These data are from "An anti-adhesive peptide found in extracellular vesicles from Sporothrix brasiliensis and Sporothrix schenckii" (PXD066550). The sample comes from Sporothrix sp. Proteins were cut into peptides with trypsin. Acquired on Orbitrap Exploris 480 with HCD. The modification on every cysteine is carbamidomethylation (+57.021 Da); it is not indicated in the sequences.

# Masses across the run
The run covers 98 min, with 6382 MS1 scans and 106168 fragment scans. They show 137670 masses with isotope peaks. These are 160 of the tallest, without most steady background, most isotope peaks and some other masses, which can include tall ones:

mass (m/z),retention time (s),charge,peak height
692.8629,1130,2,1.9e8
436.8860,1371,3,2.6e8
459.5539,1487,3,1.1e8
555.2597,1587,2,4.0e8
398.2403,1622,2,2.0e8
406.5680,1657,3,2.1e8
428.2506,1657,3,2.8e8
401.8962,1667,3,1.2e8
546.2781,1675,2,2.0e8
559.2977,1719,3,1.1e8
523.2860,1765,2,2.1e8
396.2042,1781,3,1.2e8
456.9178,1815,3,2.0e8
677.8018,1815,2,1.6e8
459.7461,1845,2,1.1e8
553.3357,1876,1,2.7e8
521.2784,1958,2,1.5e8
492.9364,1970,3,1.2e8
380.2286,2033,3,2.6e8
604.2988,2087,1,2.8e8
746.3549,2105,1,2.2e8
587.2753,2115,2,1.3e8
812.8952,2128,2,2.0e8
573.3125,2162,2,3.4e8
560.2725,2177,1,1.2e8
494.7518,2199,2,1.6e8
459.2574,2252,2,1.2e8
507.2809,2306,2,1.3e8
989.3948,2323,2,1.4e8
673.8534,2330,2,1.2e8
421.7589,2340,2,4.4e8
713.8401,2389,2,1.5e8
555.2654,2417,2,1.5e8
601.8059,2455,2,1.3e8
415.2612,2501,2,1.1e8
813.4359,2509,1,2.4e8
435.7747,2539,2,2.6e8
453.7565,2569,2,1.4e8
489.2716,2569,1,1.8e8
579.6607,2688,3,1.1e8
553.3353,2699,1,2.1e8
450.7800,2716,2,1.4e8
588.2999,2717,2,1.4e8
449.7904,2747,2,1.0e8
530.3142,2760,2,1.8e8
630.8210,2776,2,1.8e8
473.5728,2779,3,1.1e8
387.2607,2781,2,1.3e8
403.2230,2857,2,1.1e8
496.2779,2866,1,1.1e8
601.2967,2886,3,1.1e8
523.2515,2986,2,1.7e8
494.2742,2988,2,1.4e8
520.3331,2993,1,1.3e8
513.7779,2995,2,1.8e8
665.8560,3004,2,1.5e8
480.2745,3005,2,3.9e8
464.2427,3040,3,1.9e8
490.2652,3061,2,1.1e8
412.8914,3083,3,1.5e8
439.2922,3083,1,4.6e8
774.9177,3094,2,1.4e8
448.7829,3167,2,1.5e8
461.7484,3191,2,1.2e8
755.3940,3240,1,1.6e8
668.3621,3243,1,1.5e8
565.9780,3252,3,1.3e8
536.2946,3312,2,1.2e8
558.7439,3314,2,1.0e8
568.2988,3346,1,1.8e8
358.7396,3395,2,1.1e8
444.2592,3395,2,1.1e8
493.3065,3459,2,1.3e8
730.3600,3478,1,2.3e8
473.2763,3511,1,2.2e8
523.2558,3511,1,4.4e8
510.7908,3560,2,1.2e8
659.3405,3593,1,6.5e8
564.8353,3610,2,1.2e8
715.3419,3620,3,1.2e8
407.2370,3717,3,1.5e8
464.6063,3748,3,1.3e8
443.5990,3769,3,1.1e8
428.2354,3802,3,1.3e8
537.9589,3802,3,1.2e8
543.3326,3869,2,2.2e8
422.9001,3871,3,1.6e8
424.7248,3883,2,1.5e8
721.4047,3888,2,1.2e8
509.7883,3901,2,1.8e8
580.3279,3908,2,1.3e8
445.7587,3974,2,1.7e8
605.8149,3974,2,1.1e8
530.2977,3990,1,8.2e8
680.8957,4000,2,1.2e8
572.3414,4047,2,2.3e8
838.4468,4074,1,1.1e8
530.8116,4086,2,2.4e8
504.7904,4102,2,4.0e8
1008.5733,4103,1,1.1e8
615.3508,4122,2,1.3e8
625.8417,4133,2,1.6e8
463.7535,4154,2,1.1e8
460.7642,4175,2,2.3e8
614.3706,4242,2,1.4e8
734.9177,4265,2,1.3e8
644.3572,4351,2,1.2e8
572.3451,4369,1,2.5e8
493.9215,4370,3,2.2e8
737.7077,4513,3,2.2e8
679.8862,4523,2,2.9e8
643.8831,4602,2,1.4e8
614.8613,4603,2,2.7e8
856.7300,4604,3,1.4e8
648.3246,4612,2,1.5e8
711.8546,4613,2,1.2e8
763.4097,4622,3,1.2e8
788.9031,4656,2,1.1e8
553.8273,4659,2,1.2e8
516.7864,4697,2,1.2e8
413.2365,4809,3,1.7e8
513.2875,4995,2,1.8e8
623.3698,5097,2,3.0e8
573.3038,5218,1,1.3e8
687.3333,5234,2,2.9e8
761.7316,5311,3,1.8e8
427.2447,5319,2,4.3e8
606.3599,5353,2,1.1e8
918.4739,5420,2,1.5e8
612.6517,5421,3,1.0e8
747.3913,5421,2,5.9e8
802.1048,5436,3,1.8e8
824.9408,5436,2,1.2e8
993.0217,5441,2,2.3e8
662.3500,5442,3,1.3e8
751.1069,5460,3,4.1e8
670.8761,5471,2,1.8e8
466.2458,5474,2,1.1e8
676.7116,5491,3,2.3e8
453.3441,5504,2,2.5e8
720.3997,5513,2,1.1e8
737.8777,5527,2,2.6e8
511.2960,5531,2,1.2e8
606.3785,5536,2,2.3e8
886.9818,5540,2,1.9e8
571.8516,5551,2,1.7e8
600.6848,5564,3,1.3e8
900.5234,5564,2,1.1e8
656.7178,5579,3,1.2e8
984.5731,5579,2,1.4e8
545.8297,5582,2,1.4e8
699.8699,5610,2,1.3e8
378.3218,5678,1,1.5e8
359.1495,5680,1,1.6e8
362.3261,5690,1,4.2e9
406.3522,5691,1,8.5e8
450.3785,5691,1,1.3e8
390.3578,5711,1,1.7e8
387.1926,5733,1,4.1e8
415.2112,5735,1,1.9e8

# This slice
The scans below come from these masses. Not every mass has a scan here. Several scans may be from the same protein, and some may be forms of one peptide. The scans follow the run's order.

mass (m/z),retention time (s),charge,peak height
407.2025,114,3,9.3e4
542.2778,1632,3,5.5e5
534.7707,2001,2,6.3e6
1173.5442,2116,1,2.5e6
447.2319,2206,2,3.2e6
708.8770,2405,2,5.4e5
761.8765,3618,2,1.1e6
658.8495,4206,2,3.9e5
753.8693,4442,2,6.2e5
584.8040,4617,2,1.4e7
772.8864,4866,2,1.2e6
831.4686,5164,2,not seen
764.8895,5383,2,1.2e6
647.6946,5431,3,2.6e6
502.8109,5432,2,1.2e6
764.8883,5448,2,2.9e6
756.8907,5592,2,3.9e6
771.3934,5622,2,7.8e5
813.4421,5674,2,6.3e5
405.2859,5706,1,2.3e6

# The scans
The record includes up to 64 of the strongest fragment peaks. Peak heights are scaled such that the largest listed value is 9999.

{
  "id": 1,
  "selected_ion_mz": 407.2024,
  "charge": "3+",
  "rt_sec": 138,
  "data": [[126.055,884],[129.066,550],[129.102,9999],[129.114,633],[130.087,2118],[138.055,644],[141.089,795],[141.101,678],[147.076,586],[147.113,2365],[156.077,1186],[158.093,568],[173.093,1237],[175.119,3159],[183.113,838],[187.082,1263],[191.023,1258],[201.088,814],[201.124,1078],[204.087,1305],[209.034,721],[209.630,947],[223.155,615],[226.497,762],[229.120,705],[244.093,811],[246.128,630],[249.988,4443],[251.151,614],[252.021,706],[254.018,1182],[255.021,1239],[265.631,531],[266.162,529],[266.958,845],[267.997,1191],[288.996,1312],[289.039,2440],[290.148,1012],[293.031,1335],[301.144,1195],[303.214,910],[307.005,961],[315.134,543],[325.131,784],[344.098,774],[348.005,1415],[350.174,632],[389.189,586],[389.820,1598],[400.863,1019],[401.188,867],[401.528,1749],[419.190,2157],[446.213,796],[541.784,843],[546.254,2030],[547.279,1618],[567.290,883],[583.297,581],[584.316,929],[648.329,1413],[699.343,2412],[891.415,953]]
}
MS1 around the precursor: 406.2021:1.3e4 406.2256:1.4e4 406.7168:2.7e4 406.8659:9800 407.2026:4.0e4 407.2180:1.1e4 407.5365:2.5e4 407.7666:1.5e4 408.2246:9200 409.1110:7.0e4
Fragment assignments: imm R 129.11; y1-NH3 158.09; y1 175.12; b2-NH3 183.11; y4-NH3^2 265.63; y2 290.15; y6^2 389.19; prec-NH3^3 401.53; y3 419.19; y7^2 446.21; y9^2 546.25; y4 547.28; y5 648.33; y7 891.42
Best match: KAENETKEDR [very strong, 99%]

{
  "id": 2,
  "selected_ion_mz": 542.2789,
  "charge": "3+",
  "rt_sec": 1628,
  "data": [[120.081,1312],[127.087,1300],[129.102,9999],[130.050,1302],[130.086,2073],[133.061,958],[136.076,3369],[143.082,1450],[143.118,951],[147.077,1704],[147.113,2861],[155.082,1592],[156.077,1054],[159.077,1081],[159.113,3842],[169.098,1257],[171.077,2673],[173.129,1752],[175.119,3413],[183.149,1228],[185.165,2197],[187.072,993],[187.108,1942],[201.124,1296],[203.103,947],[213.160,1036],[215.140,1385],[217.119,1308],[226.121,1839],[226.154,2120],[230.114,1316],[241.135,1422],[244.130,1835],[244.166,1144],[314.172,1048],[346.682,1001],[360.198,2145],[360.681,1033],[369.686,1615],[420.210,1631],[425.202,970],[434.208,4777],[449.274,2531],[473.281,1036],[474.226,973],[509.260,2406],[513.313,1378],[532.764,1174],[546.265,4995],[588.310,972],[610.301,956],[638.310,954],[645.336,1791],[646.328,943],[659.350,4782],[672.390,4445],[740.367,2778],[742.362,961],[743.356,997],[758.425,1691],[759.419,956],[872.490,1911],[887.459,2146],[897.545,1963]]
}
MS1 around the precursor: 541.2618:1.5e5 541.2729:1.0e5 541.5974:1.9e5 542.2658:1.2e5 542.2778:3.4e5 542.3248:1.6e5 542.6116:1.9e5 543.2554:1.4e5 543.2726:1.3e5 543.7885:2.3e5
Fragment assignments: none made
Best match: unidentified

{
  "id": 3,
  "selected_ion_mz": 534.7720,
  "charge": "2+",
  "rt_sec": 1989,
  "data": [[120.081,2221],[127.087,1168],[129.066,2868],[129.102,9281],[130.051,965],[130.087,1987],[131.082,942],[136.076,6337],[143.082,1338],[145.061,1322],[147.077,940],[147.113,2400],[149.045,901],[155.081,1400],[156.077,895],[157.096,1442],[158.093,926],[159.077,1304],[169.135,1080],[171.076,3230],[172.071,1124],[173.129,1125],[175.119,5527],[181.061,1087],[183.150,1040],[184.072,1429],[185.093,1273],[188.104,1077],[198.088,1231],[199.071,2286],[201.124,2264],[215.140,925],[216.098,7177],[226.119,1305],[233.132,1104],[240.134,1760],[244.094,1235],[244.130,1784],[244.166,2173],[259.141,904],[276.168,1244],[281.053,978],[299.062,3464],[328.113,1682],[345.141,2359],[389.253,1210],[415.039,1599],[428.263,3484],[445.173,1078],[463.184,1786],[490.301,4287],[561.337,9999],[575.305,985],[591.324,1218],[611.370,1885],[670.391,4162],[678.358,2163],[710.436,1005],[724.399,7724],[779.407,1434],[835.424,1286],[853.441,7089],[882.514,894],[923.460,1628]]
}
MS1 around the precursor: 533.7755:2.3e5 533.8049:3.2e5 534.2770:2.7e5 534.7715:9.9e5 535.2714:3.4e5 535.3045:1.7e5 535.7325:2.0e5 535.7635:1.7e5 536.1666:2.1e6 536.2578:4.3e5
Fragment assignments: imm Y 136.08; y1-NH3 158.09; y1 175.12; a2 188.10; b2-H2O 198.09; b2-NH3 199.07; int. TL 215.14; b2 216.10; int. NE 244.09; y2-NH3 259.14; y2 276.17; b3-NH3 328.11; b3 345.14; y3 389.25; y4 490.30; y5 561.34; y6 724.40; y7-H2O 835.42; y7 853.44
Best match: TNEYATLTR [very strong, 99%]

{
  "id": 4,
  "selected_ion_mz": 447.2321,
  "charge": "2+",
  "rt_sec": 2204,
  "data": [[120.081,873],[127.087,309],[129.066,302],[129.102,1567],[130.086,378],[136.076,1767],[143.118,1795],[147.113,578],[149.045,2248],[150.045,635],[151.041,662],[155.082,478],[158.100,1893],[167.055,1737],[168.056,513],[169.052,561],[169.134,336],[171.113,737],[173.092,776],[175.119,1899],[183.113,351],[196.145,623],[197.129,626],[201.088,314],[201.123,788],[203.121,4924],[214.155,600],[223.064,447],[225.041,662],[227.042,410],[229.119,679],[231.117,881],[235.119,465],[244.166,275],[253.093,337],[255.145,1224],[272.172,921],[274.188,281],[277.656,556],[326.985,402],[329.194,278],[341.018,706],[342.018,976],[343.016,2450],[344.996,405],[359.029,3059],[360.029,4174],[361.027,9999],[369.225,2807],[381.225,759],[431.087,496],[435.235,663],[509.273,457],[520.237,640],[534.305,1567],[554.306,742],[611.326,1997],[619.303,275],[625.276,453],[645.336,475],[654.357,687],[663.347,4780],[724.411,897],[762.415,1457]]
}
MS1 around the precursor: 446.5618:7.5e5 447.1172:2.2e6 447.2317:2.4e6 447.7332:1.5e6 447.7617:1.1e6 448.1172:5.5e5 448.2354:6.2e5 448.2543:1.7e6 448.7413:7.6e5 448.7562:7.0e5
Fragment assignments: imm Y 136.08; y1 175.12; a2 203.12; b2 231.12; y2-NH3 255.15; y2 272.17; y3 435.24; y4 534.31; y5-H2O 645.34; y5 663.35; y6 762.42
Best match: MVEVYPR [very strong, 99%]

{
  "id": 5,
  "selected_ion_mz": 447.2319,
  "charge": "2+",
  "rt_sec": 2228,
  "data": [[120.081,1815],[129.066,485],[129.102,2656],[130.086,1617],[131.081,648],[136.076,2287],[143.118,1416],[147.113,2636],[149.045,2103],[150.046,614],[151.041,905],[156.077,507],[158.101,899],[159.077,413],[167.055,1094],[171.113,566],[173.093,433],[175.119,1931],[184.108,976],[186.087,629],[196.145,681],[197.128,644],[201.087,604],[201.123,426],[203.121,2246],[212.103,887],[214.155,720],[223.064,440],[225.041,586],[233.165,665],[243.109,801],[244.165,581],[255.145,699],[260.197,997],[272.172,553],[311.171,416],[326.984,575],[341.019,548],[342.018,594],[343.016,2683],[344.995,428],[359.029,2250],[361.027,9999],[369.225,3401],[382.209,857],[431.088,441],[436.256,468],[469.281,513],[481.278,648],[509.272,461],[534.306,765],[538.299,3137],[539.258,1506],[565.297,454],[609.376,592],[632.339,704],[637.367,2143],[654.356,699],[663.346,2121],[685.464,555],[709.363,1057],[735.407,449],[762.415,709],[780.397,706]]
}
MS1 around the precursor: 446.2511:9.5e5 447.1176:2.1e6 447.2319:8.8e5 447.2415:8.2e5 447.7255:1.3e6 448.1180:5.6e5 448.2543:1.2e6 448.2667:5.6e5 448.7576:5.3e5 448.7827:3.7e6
Same precursor as scan 4 and at about the same time. Shared peaks include that scan's y1, y2, y4, y5 and y6.
Fragment assignments: imm Y 136.08; y1 175.12; a2 203.12; y2-NH3 255.15; y2 272.17; y4 534.31; y5 663.35; y6 762.42
Best match: MVEVYPR [strong, 90%]

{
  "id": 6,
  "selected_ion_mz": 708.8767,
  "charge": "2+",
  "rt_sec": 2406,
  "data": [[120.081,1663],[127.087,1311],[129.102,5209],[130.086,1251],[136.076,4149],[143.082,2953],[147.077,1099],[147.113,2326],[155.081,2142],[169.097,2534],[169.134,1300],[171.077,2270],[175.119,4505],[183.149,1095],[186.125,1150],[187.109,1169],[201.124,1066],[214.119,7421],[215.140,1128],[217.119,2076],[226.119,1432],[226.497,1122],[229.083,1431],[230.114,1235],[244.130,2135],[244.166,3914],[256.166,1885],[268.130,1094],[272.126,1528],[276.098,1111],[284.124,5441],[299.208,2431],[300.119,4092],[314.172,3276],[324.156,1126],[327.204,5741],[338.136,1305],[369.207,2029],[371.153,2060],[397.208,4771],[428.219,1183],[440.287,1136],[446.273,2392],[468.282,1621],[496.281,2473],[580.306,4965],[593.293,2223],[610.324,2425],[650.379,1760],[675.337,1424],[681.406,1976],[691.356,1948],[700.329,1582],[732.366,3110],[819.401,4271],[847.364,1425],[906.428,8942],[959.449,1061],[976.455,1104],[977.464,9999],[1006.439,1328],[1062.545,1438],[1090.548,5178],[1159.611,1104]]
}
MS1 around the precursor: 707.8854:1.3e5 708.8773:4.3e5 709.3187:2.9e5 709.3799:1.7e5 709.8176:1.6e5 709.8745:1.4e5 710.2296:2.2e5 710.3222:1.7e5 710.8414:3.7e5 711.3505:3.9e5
Fragment assignments: y1-H2O 129.10; y1-NH3 130.09; y1 147.11; y2-NH3 217.12; y6 675.34; y8 819.40; y9 906.43
Best match: QLLVGSGSGQQQSK [weak, 50%]

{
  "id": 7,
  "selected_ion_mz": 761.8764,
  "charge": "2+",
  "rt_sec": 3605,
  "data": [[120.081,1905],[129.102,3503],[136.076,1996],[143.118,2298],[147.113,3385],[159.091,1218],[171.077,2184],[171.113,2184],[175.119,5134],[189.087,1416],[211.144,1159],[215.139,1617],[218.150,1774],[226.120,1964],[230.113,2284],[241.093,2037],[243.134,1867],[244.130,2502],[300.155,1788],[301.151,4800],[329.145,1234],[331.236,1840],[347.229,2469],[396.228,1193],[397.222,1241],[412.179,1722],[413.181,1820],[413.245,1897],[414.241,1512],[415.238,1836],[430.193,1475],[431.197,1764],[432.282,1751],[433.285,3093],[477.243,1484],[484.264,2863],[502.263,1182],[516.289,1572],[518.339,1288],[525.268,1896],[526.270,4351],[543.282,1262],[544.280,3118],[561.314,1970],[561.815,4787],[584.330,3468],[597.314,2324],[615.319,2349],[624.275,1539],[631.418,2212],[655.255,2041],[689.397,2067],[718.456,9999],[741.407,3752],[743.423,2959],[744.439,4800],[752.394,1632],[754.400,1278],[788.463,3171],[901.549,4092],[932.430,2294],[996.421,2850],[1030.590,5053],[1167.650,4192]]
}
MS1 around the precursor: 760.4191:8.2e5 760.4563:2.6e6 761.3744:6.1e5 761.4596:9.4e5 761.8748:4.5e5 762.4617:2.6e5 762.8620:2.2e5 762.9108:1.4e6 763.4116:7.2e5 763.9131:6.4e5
Fragment assignments: y1-H2O 129.10; a2 143.12; y1 147.11; b2 171.11; y7^2 413.18; b4 413.25; y5 655.26; b8 754.40; y9-CH4SO 932.43; y9 996.42
Best match: LGIELGNGISNM(ox)CK via the M+1 peak [moderate, 65%]

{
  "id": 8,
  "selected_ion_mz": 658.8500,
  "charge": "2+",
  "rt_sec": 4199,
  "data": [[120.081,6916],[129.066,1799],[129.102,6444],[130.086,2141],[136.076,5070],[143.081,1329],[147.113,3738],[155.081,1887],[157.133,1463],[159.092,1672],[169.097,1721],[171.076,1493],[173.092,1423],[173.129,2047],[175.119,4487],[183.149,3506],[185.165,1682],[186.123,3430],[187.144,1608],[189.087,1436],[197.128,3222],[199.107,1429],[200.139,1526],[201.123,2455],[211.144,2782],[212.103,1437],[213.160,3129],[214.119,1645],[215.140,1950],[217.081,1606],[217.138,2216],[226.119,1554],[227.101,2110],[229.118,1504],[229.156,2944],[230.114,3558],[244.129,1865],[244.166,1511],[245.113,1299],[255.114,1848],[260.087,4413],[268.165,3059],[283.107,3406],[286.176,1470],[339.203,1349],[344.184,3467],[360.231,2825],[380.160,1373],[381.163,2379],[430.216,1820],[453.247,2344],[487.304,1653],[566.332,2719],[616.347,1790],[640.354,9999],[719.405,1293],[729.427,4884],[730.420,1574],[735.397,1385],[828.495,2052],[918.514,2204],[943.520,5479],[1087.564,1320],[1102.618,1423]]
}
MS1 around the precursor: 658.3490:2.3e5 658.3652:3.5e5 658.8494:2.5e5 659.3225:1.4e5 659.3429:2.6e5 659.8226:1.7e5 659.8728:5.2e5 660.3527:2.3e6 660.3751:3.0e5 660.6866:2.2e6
Fragment assignments: y1 175.12; b3 260.09; y4 487.30; y5 616.35; y6 729.43; y7 828.50; y8 943.52
Best match: SGDIDVLEAQIR via the M+1 peak [very strong, 99%]

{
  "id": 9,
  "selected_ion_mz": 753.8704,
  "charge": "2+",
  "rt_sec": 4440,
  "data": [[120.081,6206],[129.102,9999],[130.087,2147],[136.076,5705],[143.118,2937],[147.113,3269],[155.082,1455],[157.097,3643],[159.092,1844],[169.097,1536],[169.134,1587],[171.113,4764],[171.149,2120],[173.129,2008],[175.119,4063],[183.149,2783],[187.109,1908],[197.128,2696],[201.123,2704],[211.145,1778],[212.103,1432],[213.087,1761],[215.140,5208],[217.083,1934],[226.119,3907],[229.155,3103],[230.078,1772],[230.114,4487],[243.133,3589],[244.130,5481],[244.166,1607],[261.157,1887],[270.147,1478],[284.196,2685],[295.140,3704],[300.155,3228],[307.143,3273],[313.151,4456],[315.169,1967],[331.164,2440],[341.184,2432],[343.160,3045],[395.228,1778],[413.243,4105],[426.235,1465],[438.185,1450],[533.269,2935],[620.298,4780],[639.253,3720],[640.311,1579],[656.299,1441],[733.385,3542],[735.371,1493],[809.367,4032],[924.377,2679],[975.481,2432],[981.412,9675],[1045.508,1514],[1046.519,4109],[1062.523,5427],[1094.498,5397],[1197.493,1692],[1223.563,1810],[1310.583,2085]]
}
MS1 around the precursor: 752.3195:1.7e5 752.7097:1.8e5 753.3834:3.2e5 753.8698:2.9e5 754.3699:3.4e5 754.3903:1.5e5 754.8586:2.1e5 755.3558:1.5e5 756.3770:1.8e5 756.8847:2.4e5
Fragment assignments: y1-H2O 129.10; y1-NH3 130.09; a2 143.12; y1 147.11; b2 171.11; int. GN(deam)G 230.08; b3 284.20; int. GIE 300.16; y2 307.14; int. ISN 315.17; int. LGN(deam)G 343.16; b4-H2O 395.23; b4 413.24; y3 438.19; y5 639.25; y7 809.37; y8 924.38; y9 981.41; y10 1094.50; y11 1223.56
Best match: LGIELGN(deam)GISNMCK [very strong, 99%]

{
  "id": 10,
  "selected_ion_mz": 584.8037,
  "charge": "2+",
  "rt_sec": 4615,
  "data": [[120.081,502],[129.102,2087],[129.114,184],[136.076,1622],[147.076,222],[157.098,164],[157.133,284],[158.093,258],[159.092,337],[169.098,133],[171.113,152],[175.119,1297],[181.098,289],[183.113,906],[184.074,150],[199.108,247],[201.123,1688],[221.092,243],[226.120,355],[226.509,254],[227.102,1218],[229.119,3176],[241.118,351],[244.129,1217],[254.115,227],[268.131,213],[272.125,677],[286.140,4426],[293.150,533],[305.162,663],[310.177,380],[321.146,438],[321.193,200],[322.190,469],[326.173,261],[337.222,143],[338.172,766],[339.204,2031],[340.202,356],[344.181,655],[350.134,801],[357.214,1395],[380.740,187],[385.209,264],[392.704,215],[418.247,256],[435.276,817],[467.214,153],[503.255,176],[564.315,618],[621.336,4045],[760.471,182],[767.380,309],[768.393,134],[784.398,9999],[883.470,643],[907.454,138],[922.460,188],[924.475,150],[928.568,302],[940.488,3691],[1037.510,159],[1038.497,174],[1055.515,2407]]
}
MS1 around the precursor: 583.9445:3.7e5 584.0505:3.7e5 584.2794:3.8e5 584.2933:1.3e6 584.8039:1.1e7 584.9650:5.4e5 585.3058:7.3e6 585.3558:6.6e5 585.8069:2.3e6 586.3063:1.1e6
Fragment assignments: imm F 120.08; int. GV-CO 129.10; imm R 129.11; imm Y 136.08; int. GV 157.10; y1-NH3 158.09; y1 175.12; a2 201.12; int. YG 221.09; b2 229.12; b3-H2O 268.13; int. DGV 272.13; b3 286.14; y2-NH3 305.16; y2 322.19; int. YGE 350.13; a4 357.21; b4 385.21; y6^2 392.70; y3-NH3 418.25; y3 435.28; y4 564.32; y5 621.34; y6-NH3 767.38; y6 784.40; y7 883.47; y8 940.49; y9-H2O 1037.51; y9-NH3 1038.50; y9 1055.52
Best match: LDGVYGEIFR [very strong, 99%]

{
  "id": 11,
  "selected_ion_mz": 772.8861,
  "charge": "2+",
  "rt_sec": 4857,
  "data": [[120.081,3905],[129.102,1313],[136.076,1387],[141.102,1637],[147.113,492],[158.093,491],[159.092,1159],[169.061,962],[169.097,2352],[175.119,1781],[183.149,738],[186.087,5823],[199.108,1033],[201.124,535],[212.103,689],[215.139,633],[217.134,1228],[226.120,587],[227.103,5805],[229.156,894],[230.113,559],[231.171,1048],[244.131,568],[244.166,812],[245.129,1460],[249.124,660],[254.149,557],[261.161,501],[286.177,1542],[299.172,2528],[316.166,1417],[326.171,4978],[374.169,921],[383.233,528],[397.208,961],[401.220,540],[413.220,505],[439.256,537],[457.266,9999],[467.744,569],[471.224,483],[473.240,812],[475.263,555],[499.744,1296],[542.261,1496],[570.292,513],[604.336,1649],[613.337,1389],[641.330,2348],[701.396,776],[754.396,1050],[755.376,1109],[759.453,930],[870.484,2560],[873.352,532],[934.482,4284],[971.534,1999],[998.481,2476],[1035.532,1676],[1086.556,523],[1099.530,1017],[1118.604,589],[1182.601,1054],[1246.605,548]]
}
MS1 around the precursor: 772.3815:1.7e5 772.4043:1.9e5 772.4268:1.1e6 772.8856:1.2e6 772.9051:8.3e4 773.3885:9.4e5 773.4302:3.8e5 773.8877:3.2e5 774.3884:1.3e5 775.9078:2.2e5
Fragment assignments: imm F 120.08; imm Y 136.08; a2 158.09; b2-NH3 169.06; y1 175.12; b2 186.09; b3 299.17; y8-CH4SO^2 467.74; y8^2 499.74; y6 754.40; y8-CH4SO 934.48; y8 998.48; y9-CH4SO 1035.53; y9 1099.53; y10-CH4SO 1182.60; y10 1246.61
Best match: ANLFTPM(ox)YLM(ox)VGR [very strong, 99%]

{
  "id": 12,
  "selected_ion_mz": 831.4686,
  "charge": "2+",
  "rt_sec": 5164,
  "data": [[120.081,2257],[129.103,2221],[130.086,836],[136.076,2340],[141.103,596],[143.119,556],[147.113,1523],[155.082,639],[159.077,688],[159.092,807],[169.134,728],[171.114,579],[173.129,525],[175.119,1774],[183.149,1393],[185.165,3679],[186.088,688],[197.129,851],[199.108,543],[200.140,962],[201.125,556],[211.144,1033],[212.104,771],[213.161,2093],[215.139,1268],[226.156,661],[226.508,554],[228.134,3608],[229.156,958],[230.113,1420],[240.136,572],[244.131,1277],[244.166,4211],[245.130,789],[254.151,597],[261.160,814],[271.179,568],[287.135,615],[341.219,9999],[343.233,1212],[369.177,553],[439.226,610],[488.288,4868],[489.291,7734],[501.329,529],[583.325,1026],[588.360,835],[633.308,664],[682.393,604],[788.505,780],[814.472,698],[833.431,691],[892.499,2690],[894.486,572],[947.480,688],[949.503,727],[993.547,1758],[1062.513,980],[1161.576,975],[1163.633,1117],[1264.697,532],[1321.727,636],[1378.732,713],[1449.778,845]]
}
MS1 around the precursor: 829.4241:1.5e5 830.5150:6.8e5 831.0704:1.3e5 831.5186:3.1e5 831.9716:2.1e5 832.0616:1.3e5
Fragment assignments: y1-H2O 129.10; y1-NH3 130.09; imm Y 136.08; y1 147.11; a2 185.17; int. AGG 186.09; b2 213.16; int. VAG 228.13; int. AGGT 287.14; b4 341.22; int. PMYQL 633.31; y7 892.50; y8 993.55; y11 1264.70; y12 1321.73; y13 1378.73; y14 1449.78
Best match: LVAGGTGITPMYQLIK [very strong, 99%]

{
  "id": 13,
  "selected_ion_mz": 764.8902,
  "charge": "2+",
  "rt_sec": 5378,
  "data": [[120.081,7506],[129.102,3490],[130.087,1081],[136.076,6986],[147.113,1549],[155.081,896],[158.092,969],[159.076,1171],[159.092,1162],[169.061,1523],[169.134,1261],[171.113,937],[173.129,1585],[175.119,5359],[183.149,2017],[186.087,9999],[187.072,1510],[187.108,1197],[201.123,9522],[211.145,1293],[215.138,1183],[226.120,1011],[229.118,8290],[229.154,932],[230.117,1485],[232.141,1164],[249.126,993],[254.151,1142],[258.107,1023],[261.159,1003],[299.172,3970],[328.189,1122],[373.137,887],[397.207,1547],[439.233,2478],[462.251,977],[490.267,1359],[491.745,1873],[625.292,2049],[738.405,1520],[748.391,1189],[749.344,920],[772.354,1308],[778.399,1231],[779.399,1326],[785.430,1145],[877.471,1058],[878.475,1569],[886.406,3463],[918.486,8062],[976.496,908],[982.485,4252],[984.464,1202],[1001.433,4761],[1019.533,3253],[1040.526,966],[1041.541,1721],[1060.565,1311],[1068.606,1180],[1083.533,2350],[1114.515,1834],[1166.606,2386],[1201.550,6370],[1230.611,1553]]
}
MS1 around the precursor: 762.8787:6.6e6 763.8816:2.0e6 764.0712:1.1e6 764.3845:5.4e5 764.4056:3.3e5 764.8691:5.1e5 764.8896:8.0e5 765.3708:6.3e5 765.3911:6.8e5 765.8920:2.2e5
Relative to scan 11, this peptide measures about 15.99 Da lighter. Shared peaks include that scan's b2, b3 and y1. Shifted by that mass, divided by the ion's charge: that scan's y6 to 738.41, y8 to 982.49, y8^2 to 491.75, y9 to 1083.53, y10 to 1230.61.
Fragment assignments: imm F 120.08; imm Y 136.08; a2 158.09; b2-NH3 169.06; y1 175.12; b2 186.09; y2 232.14; b3 299.17; y4 462.25; y8^2 491.75; y6 738.41; y8-CH4SO 918.49; y8 982.49; y9-CH4SO 1019.53; y9 1083.53; y10-CH4SO 1166.61; y10 1230.61
Best match: ANLFTPM(ox)YLMVGR [very strong, 99%]

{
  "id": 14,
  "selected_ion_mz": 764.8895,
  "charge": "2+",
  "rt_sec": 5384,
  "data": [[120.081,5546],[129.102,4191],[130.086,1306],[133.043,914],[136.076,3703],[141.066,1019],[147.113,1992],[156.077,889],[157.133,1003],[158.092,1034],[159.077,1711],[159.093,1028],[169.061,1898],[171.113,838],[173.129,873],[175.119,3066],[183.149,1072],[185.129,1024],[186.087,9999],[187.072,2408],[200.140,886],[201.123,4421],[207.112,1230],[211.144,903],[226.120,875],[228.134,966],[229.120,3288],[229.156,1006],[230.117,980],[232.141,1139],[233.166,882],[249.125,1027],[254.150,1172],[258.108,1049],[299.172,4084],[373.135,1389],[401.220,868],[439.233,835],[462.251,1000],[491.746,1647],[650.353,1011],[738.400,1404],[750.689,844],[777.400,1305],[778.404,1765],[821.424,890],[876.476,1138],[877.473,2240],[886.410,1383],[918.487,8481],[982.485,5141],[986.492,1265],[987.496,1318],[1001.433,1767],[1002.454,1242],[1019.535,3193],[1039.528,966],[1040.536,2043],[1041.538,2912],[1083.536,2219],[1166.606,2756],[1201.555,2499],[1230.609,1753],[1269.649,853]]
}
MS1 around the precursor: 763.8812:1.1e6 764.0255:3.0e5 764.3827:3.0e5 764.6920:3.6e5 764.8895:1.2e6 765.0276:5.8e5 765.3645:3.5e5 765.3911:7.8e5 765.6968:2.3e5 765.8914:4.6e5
Same precursor as scan 13 and at about the same time. Shared peaks include scan 13's y1, y2, y4, y6, y8, y8^2, y9 and y10.
Fragment assignments: imm F 120.08; imm Y 136.08; a2 158.09; b2-NH3 169.06; y1 175.12; b2 186.09; y2 232.14; b3 299.17; int. LMVG 401.22; y4 462.25; y8^2 491.75; y6 738.40; y8-CH4SO 918.49; y8 982.49; y9-CH4SO 1019.54; y9 1083.54; y10-CH4SO 1166.61; y10 1230.61
Best match: ANLFTPM(ox)YLMVGR [very strong, 99%]

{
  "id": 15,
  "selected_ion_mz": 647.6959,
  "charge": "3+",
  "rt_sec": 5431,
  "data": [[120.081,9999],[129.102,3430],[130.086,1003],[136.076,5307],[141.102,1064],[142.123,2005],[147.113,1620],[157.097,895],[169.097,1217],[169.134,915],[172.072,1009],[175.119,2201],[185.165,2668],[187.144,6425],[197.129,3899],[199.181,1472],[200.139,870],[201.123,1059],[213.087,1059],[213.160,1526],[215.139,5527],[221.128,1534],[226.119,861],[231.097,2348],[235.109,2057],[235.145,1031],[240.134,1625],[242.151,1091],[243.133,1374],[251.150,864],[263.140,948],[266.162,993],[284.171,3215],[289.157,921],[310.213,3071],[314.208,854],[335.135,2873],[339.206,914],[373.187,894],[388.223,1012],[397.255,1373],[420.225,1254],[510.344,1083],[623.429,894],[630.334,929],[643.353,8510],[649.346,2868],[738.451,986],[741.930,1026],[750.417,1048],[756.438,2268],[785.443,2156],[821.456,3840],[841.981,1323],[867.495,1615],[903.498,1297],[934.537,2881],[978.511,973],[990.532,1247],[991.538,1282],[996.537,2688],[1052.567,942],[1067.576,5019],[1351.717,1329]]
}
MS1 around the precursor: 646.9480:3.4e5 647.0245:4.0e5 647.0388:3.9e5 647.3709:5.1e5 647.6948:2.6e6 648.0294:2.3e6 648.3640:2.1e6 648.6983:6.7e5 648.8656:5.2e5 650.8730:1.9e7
Fragment assignments: y1-H2O 129.10; y1-NH3 130.09; imm Y 136.08; y1 147.11; a2 187.14; b2-H2O 197.13; b2 215.14; y2-H2O 266.16; y2 284.17; b3-H2O 310.21; int. TLV 314.21; int. YGN 335.14; y3 397.26; y4 510.34; y5 623.43; y6 738.45; y7 867.50; y8 996.54; y9 1067.58; y12 1351.72
Best match: ITLVYGNIAEEDILLHK [very strong, 99%]

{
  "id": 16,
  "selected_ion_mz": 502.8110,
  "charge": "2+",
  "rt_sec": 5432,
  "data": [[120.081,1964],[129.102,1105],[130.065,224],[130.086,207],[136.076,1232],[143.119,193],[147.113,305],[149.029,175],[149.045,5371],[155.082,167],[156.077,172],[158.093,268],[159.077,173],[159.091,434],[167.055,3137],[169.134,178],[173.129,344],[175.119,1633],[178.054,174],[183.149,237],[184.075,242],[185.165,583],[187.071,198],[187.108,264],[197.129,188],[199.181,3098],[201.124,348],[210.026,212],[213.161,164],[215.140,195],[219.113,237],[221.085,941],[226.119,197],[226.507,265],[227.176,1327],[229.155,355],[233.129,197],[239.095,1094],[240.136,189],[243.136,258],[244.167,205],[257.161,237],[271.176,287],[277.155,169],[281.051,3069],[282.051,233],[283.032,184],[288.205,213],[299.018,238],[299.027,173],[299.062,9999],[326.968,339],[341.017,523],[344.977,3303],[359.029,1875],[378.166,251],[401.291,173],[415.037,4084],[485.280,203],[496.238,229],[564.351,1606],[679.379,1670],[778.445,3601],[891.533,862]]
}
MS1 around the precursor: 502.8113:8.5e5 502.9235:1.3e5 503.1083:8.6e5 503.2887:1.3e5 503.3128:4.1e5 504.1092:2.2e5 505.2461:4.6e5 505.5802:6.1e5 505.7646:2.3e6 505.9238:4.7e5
Fragment assignments: imm Y 136.08; y1-NH3 158.09; y1 175.12; a2 199.18; b2 227.18; y2-NH3 271.18; y2 288.21; int. VDY 378.17; y3 401.29; y4 564.35; y5 679.38; y6 778.45; y7 891.53
Best match: LLVDYLLR [very strong, 99%]

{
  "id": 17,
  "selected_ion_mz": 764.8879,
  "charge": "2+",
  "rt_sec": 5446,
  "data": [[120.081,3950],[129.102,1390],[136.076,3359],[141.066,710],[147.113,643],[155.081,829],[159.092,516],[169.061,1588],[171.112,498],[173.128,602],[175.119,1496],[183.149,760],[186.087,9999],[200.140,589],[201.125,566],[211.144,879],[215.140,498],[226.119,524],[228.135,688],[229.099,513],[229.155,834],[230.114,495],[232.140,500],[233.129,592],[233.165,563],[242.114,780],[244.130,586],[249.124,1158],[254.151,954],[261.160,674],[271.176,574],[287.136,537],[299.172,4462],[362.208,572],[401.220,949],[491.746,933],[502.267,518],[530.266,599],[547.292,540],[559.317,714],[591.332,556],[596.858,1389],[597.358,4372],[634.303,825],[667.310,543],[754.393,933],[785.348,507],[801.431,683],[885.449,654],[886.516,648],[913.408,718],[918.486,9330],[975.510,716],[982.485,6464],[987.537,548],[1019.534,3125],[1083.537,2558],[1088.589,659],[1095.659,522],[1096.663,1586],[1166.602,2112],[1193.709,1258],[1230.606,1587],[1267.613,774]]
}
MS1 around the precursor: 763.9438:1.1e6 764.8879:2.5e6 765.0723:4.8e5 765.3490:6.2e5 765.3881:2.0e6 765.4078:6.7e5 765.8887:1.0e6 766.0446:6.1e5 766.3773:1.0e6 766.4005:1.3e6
The same precursor as scan 14. A modification may sit on another residue here, which would move the fragments between the two sites. The peaks in common include scan 14's b2, b3, y1, y2, y8, y8^2, y9 and y10.
Fragment assignments: imm F 120.08; imm Y 136.08; b2-NH3 169.06; y1 175.12; b2 186.09; int. NL-CO 200.14; int. NL 228.14; y2 232.14; int. LF-CO 233.17; int. FT 249.12; int. LF 261.16; a3 271.18; b3 299.17; int. LFT 362.21; y8^2 491.75; b5-NH3 530.27; b5 547.29; y5 591.33; y6 754.39; y8-CH4SO 918.49; y8 982.49; y9-CH4SO 1019.53; y9 1083.54; y10-CH4SO 1166.60; y10 1230.61
Best match: ANLFTPMYLM(ox)VGR [very strong, 99%]

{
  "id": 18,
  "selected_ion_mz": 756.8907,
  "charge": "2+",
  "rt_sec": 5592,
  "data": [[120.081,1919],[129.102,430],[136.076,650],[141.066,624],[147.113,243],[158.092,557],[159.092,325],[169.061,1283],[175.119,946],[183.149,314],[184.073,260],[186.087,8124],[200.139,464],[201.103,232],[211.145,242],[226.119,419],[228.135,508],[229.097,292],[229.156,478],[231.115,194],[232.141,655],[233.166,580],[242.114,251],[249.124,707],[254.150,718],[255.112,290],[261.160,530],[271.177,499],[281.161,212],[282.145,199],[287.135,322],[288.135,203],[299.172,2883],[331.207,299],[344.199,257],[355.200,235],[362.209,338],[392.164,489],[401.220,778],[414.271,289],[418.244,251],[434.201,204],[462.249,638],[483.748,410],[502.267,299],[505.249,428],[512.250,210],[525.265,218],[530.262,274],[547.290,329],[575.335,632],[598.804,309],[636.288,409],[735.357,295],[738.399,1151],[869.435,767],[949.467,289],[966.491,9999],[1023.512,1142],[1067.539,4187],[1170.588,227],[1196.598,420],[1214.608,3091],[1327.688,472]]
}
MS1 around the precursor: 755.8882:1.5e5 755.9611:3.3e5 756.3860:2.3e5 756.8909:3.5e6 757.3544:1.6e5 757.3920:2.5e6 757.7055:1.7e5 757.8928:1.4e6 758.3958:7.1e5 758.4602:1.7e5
Compared with scan 17, this peptide measures about 15.99 Da lighter. Recurring here: that scan's b2, b3, b5, y1 and y2. Shifted by that mass, divided by the ion's charge: scan 17's y5 to 575.34, y6 to 738.40, y8 to 966.49, y8^2 to 483.75, y9 to 1067.54.
Fragment assignments: imm F 120.08; imm Y 136.08; a2 158.09; b2-NH3 169.06; y1 175.12; b2 186.09; int. NL-CO 200.14; int. NL 228.14; int. MV 231.12; y2 232.14; int. LF-CO 233.17; int. FT 249.12; int. LF 261.16; a3 271.18; b3-H2O 281.16; b3-NH3 282.15; b3 299.17; y3 331.21; int. LMV 344.20; int. LFT 362.21; int. PMY 392.16; int. LMVG 401.22; y4 462.25; y8^2 483.75; int. PMYL 505.25; y9-H2O^2 525.27; b5-NH3 530.26; b5 547.29; y5 575.34; y10-H2O^2 598.80; int. PMYLM 636.29; int. PMYLMV 735.36; y6 738.40; y7 869.44; y8-NH3 949.47; y8 966.49; y9 1067.54; y10-H2O 1196.60; y10 1214.61; y11 1327.69
Best match: ANLFTPMYLMVGR [very strong, 99%]

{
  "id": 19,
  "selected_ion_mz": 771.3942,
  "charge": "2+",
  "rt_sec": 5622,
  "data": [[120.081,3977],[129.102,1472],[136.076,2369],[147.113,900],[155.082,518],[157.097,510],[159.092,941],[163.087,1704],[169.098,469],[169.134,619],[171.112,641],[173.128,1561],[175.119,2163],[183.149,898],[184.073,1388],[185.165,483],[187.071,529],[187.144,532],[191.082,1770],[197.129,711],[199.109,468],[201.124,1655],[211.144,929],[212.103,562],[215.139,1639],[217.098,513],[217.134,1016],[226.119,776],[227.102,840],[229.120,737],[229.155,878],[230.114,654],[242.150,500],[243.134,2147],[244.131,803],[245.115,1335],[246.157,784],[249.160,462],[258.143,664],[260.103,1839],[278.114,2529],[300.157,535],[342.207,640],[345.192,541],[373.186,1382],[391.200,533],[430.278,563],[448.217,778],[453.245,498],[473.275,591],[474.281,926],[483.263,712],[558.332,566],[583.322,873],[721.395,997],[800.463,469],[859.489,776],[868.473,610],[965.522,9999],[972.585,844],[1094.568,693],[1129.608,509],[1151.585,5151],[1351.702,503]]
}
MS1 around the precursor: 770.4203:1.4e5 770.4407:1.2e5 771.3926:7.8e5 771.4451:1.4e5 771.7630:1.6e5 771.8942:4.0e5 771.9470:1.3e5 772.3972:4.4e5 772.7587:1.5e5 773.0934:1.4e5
Fragment assignments: imm F 120.08; imm Y 136.08; a1 163.09; int. IG 171.11; int. SI-CO 173.13; y1 175.12; int. GE 187.07; b1 191.08; int. EP-CO 199.11; int. SI 201.12; int. EP 227.10; y2 246.16; int. SIG 258.14; b2-H2O 260.10; b2 278.11; int. IGE 300.16; y3-NH3 342.21; b3-H2O 373.19; b3 391.20; y4 430.28; b4 448.22; y8^2 483.26; y5 558.33; y6 721.40; y7 868.47; y8 965.52; y9 1094.57; y10 1151.59; y12 1351.70
Best match: (carb)-FSIGEPFYQAIAR [strong, 85%]

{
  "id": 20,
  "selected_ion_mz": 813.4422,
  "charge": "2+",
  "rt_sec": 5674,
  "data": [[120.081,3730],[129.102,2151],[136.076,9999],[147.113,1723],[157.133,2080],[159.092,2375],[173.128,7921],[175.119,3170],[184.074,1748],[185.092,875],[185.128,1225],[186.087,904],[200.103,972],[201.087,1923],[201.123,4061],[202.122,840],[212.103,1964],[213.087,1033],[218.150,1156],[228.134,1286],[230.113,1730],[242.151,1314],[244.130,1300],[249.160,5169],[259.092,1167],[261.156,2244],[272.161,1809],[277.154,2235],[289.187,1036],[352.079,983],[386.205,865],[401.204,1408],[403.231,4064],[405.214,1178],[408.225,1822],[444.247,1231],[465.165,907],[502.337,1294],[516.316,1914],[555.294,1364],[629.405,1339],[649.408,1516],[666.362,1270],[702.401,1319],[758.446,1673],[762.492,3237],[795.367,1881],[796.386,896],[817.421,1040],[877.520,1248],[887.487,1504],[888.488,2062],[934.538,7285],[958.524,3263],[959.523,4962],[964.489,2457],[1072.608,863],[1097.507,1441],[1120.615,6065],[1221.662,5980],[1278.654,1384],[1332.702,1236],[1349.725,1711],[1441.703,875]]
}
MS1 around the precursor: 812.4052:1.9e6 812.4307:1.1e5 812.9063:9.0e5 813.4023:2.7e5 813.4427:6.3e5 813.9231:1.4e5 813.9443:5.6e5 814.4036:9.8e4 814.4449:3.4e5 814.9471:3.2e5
Fragment assignments: imm F 120.08; imm Y 136.08; imm W 159.09; y1 175.12; int. QT-H2O 212.10; int. QT 230.11; int. LQ 242.15; a2 249.16; b2 277.15; b3 405.21; y4 502.34; y5 649.41; y11-H2O^2 666.36; y6 762.49; y7 877.52; y8 934.54; y9 1120.62; y10 1221.66; y11-NH3 1332.70; y11 1349.73
Best match: YLQTWGDLFTILR [very strong, 99%]

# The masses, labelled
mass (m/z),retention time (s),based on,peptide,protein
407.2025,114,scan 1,KAENETKEDR,ERG6
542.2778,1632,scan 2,unknown,-
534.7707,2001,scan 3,TNEYATLTR,ERG6
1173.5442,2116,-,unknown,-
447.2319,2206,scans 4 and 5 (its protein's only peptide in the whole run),MVEVYPR,PNS1 (rests on one peptide)
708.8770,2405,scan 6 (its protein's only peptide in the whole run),QLLVGSGSGQQQSK (only a guess),"Protein arginine methyltransferase NDUFAF7 (A0ABP0ANQ1), if the peptide is right (rests on one peptide)"
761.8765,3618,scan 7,LGIELGNGISNM(ox)CK via the M+1 peak (uncertain),"ERG6, if the peptide is right"
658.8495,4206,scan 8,SGDIDVLEAQIR via the M+1 peak,Nucleoporin Nup159/Nup146 N-terminal domain-containing protein (A0ABP0CZW5)
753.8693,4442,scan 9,LGIELGN(deam)GISNMCK,ERG6
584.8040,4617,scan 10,LDGVYGEIFR,ERG6
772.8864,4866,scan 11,ANLFTPM(ox)YLM(ox)VGR,ERG6
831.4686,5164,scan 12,LVAGGTGITPMYQLIK,MCR1
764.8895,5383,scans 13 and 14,ANLFTPM(ox)YLMVGR,ERG6
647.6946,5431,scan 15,ITLVYGNIAEEDILLHK,MCR1
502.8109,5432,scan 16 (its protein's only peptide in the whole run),LLVDYLLR,FYV10 (rests on one peptide)
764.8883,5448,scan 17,ANLFTPMYLM(ox)VGR,ERG6
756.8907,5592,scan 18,ANLFTPMYLMVGR,ERG6
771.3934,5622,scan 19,(carb)-FSIGEPFYQAIAR,ERG6
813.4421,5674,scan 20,YLQTWGDLFTILR,ERG6
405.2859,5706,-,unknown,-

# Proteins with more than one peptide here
- Scans 1, 3, 9, 10, 11, 13, 14, 17, 18, 19 and 20: 7 peptides of Sterol 24-C-methyltransferase (ERG6, A0ABP0D419, Sporothrix eucalyptigena). These scans cover residues 60-69, 73-81, 104-116, 213-222, 253-266, 306-318 and 364-376 of its 380 residues. Scan 7 may belong here too.
- Scans 12 and 15: 2 peptides of NADH-cytochrome b5 reductase (MCR1, A0ABP0AKM7, Sporothrix eucalyptigena). These scans cover residues 203-218 and 231-247 of its 341 residues.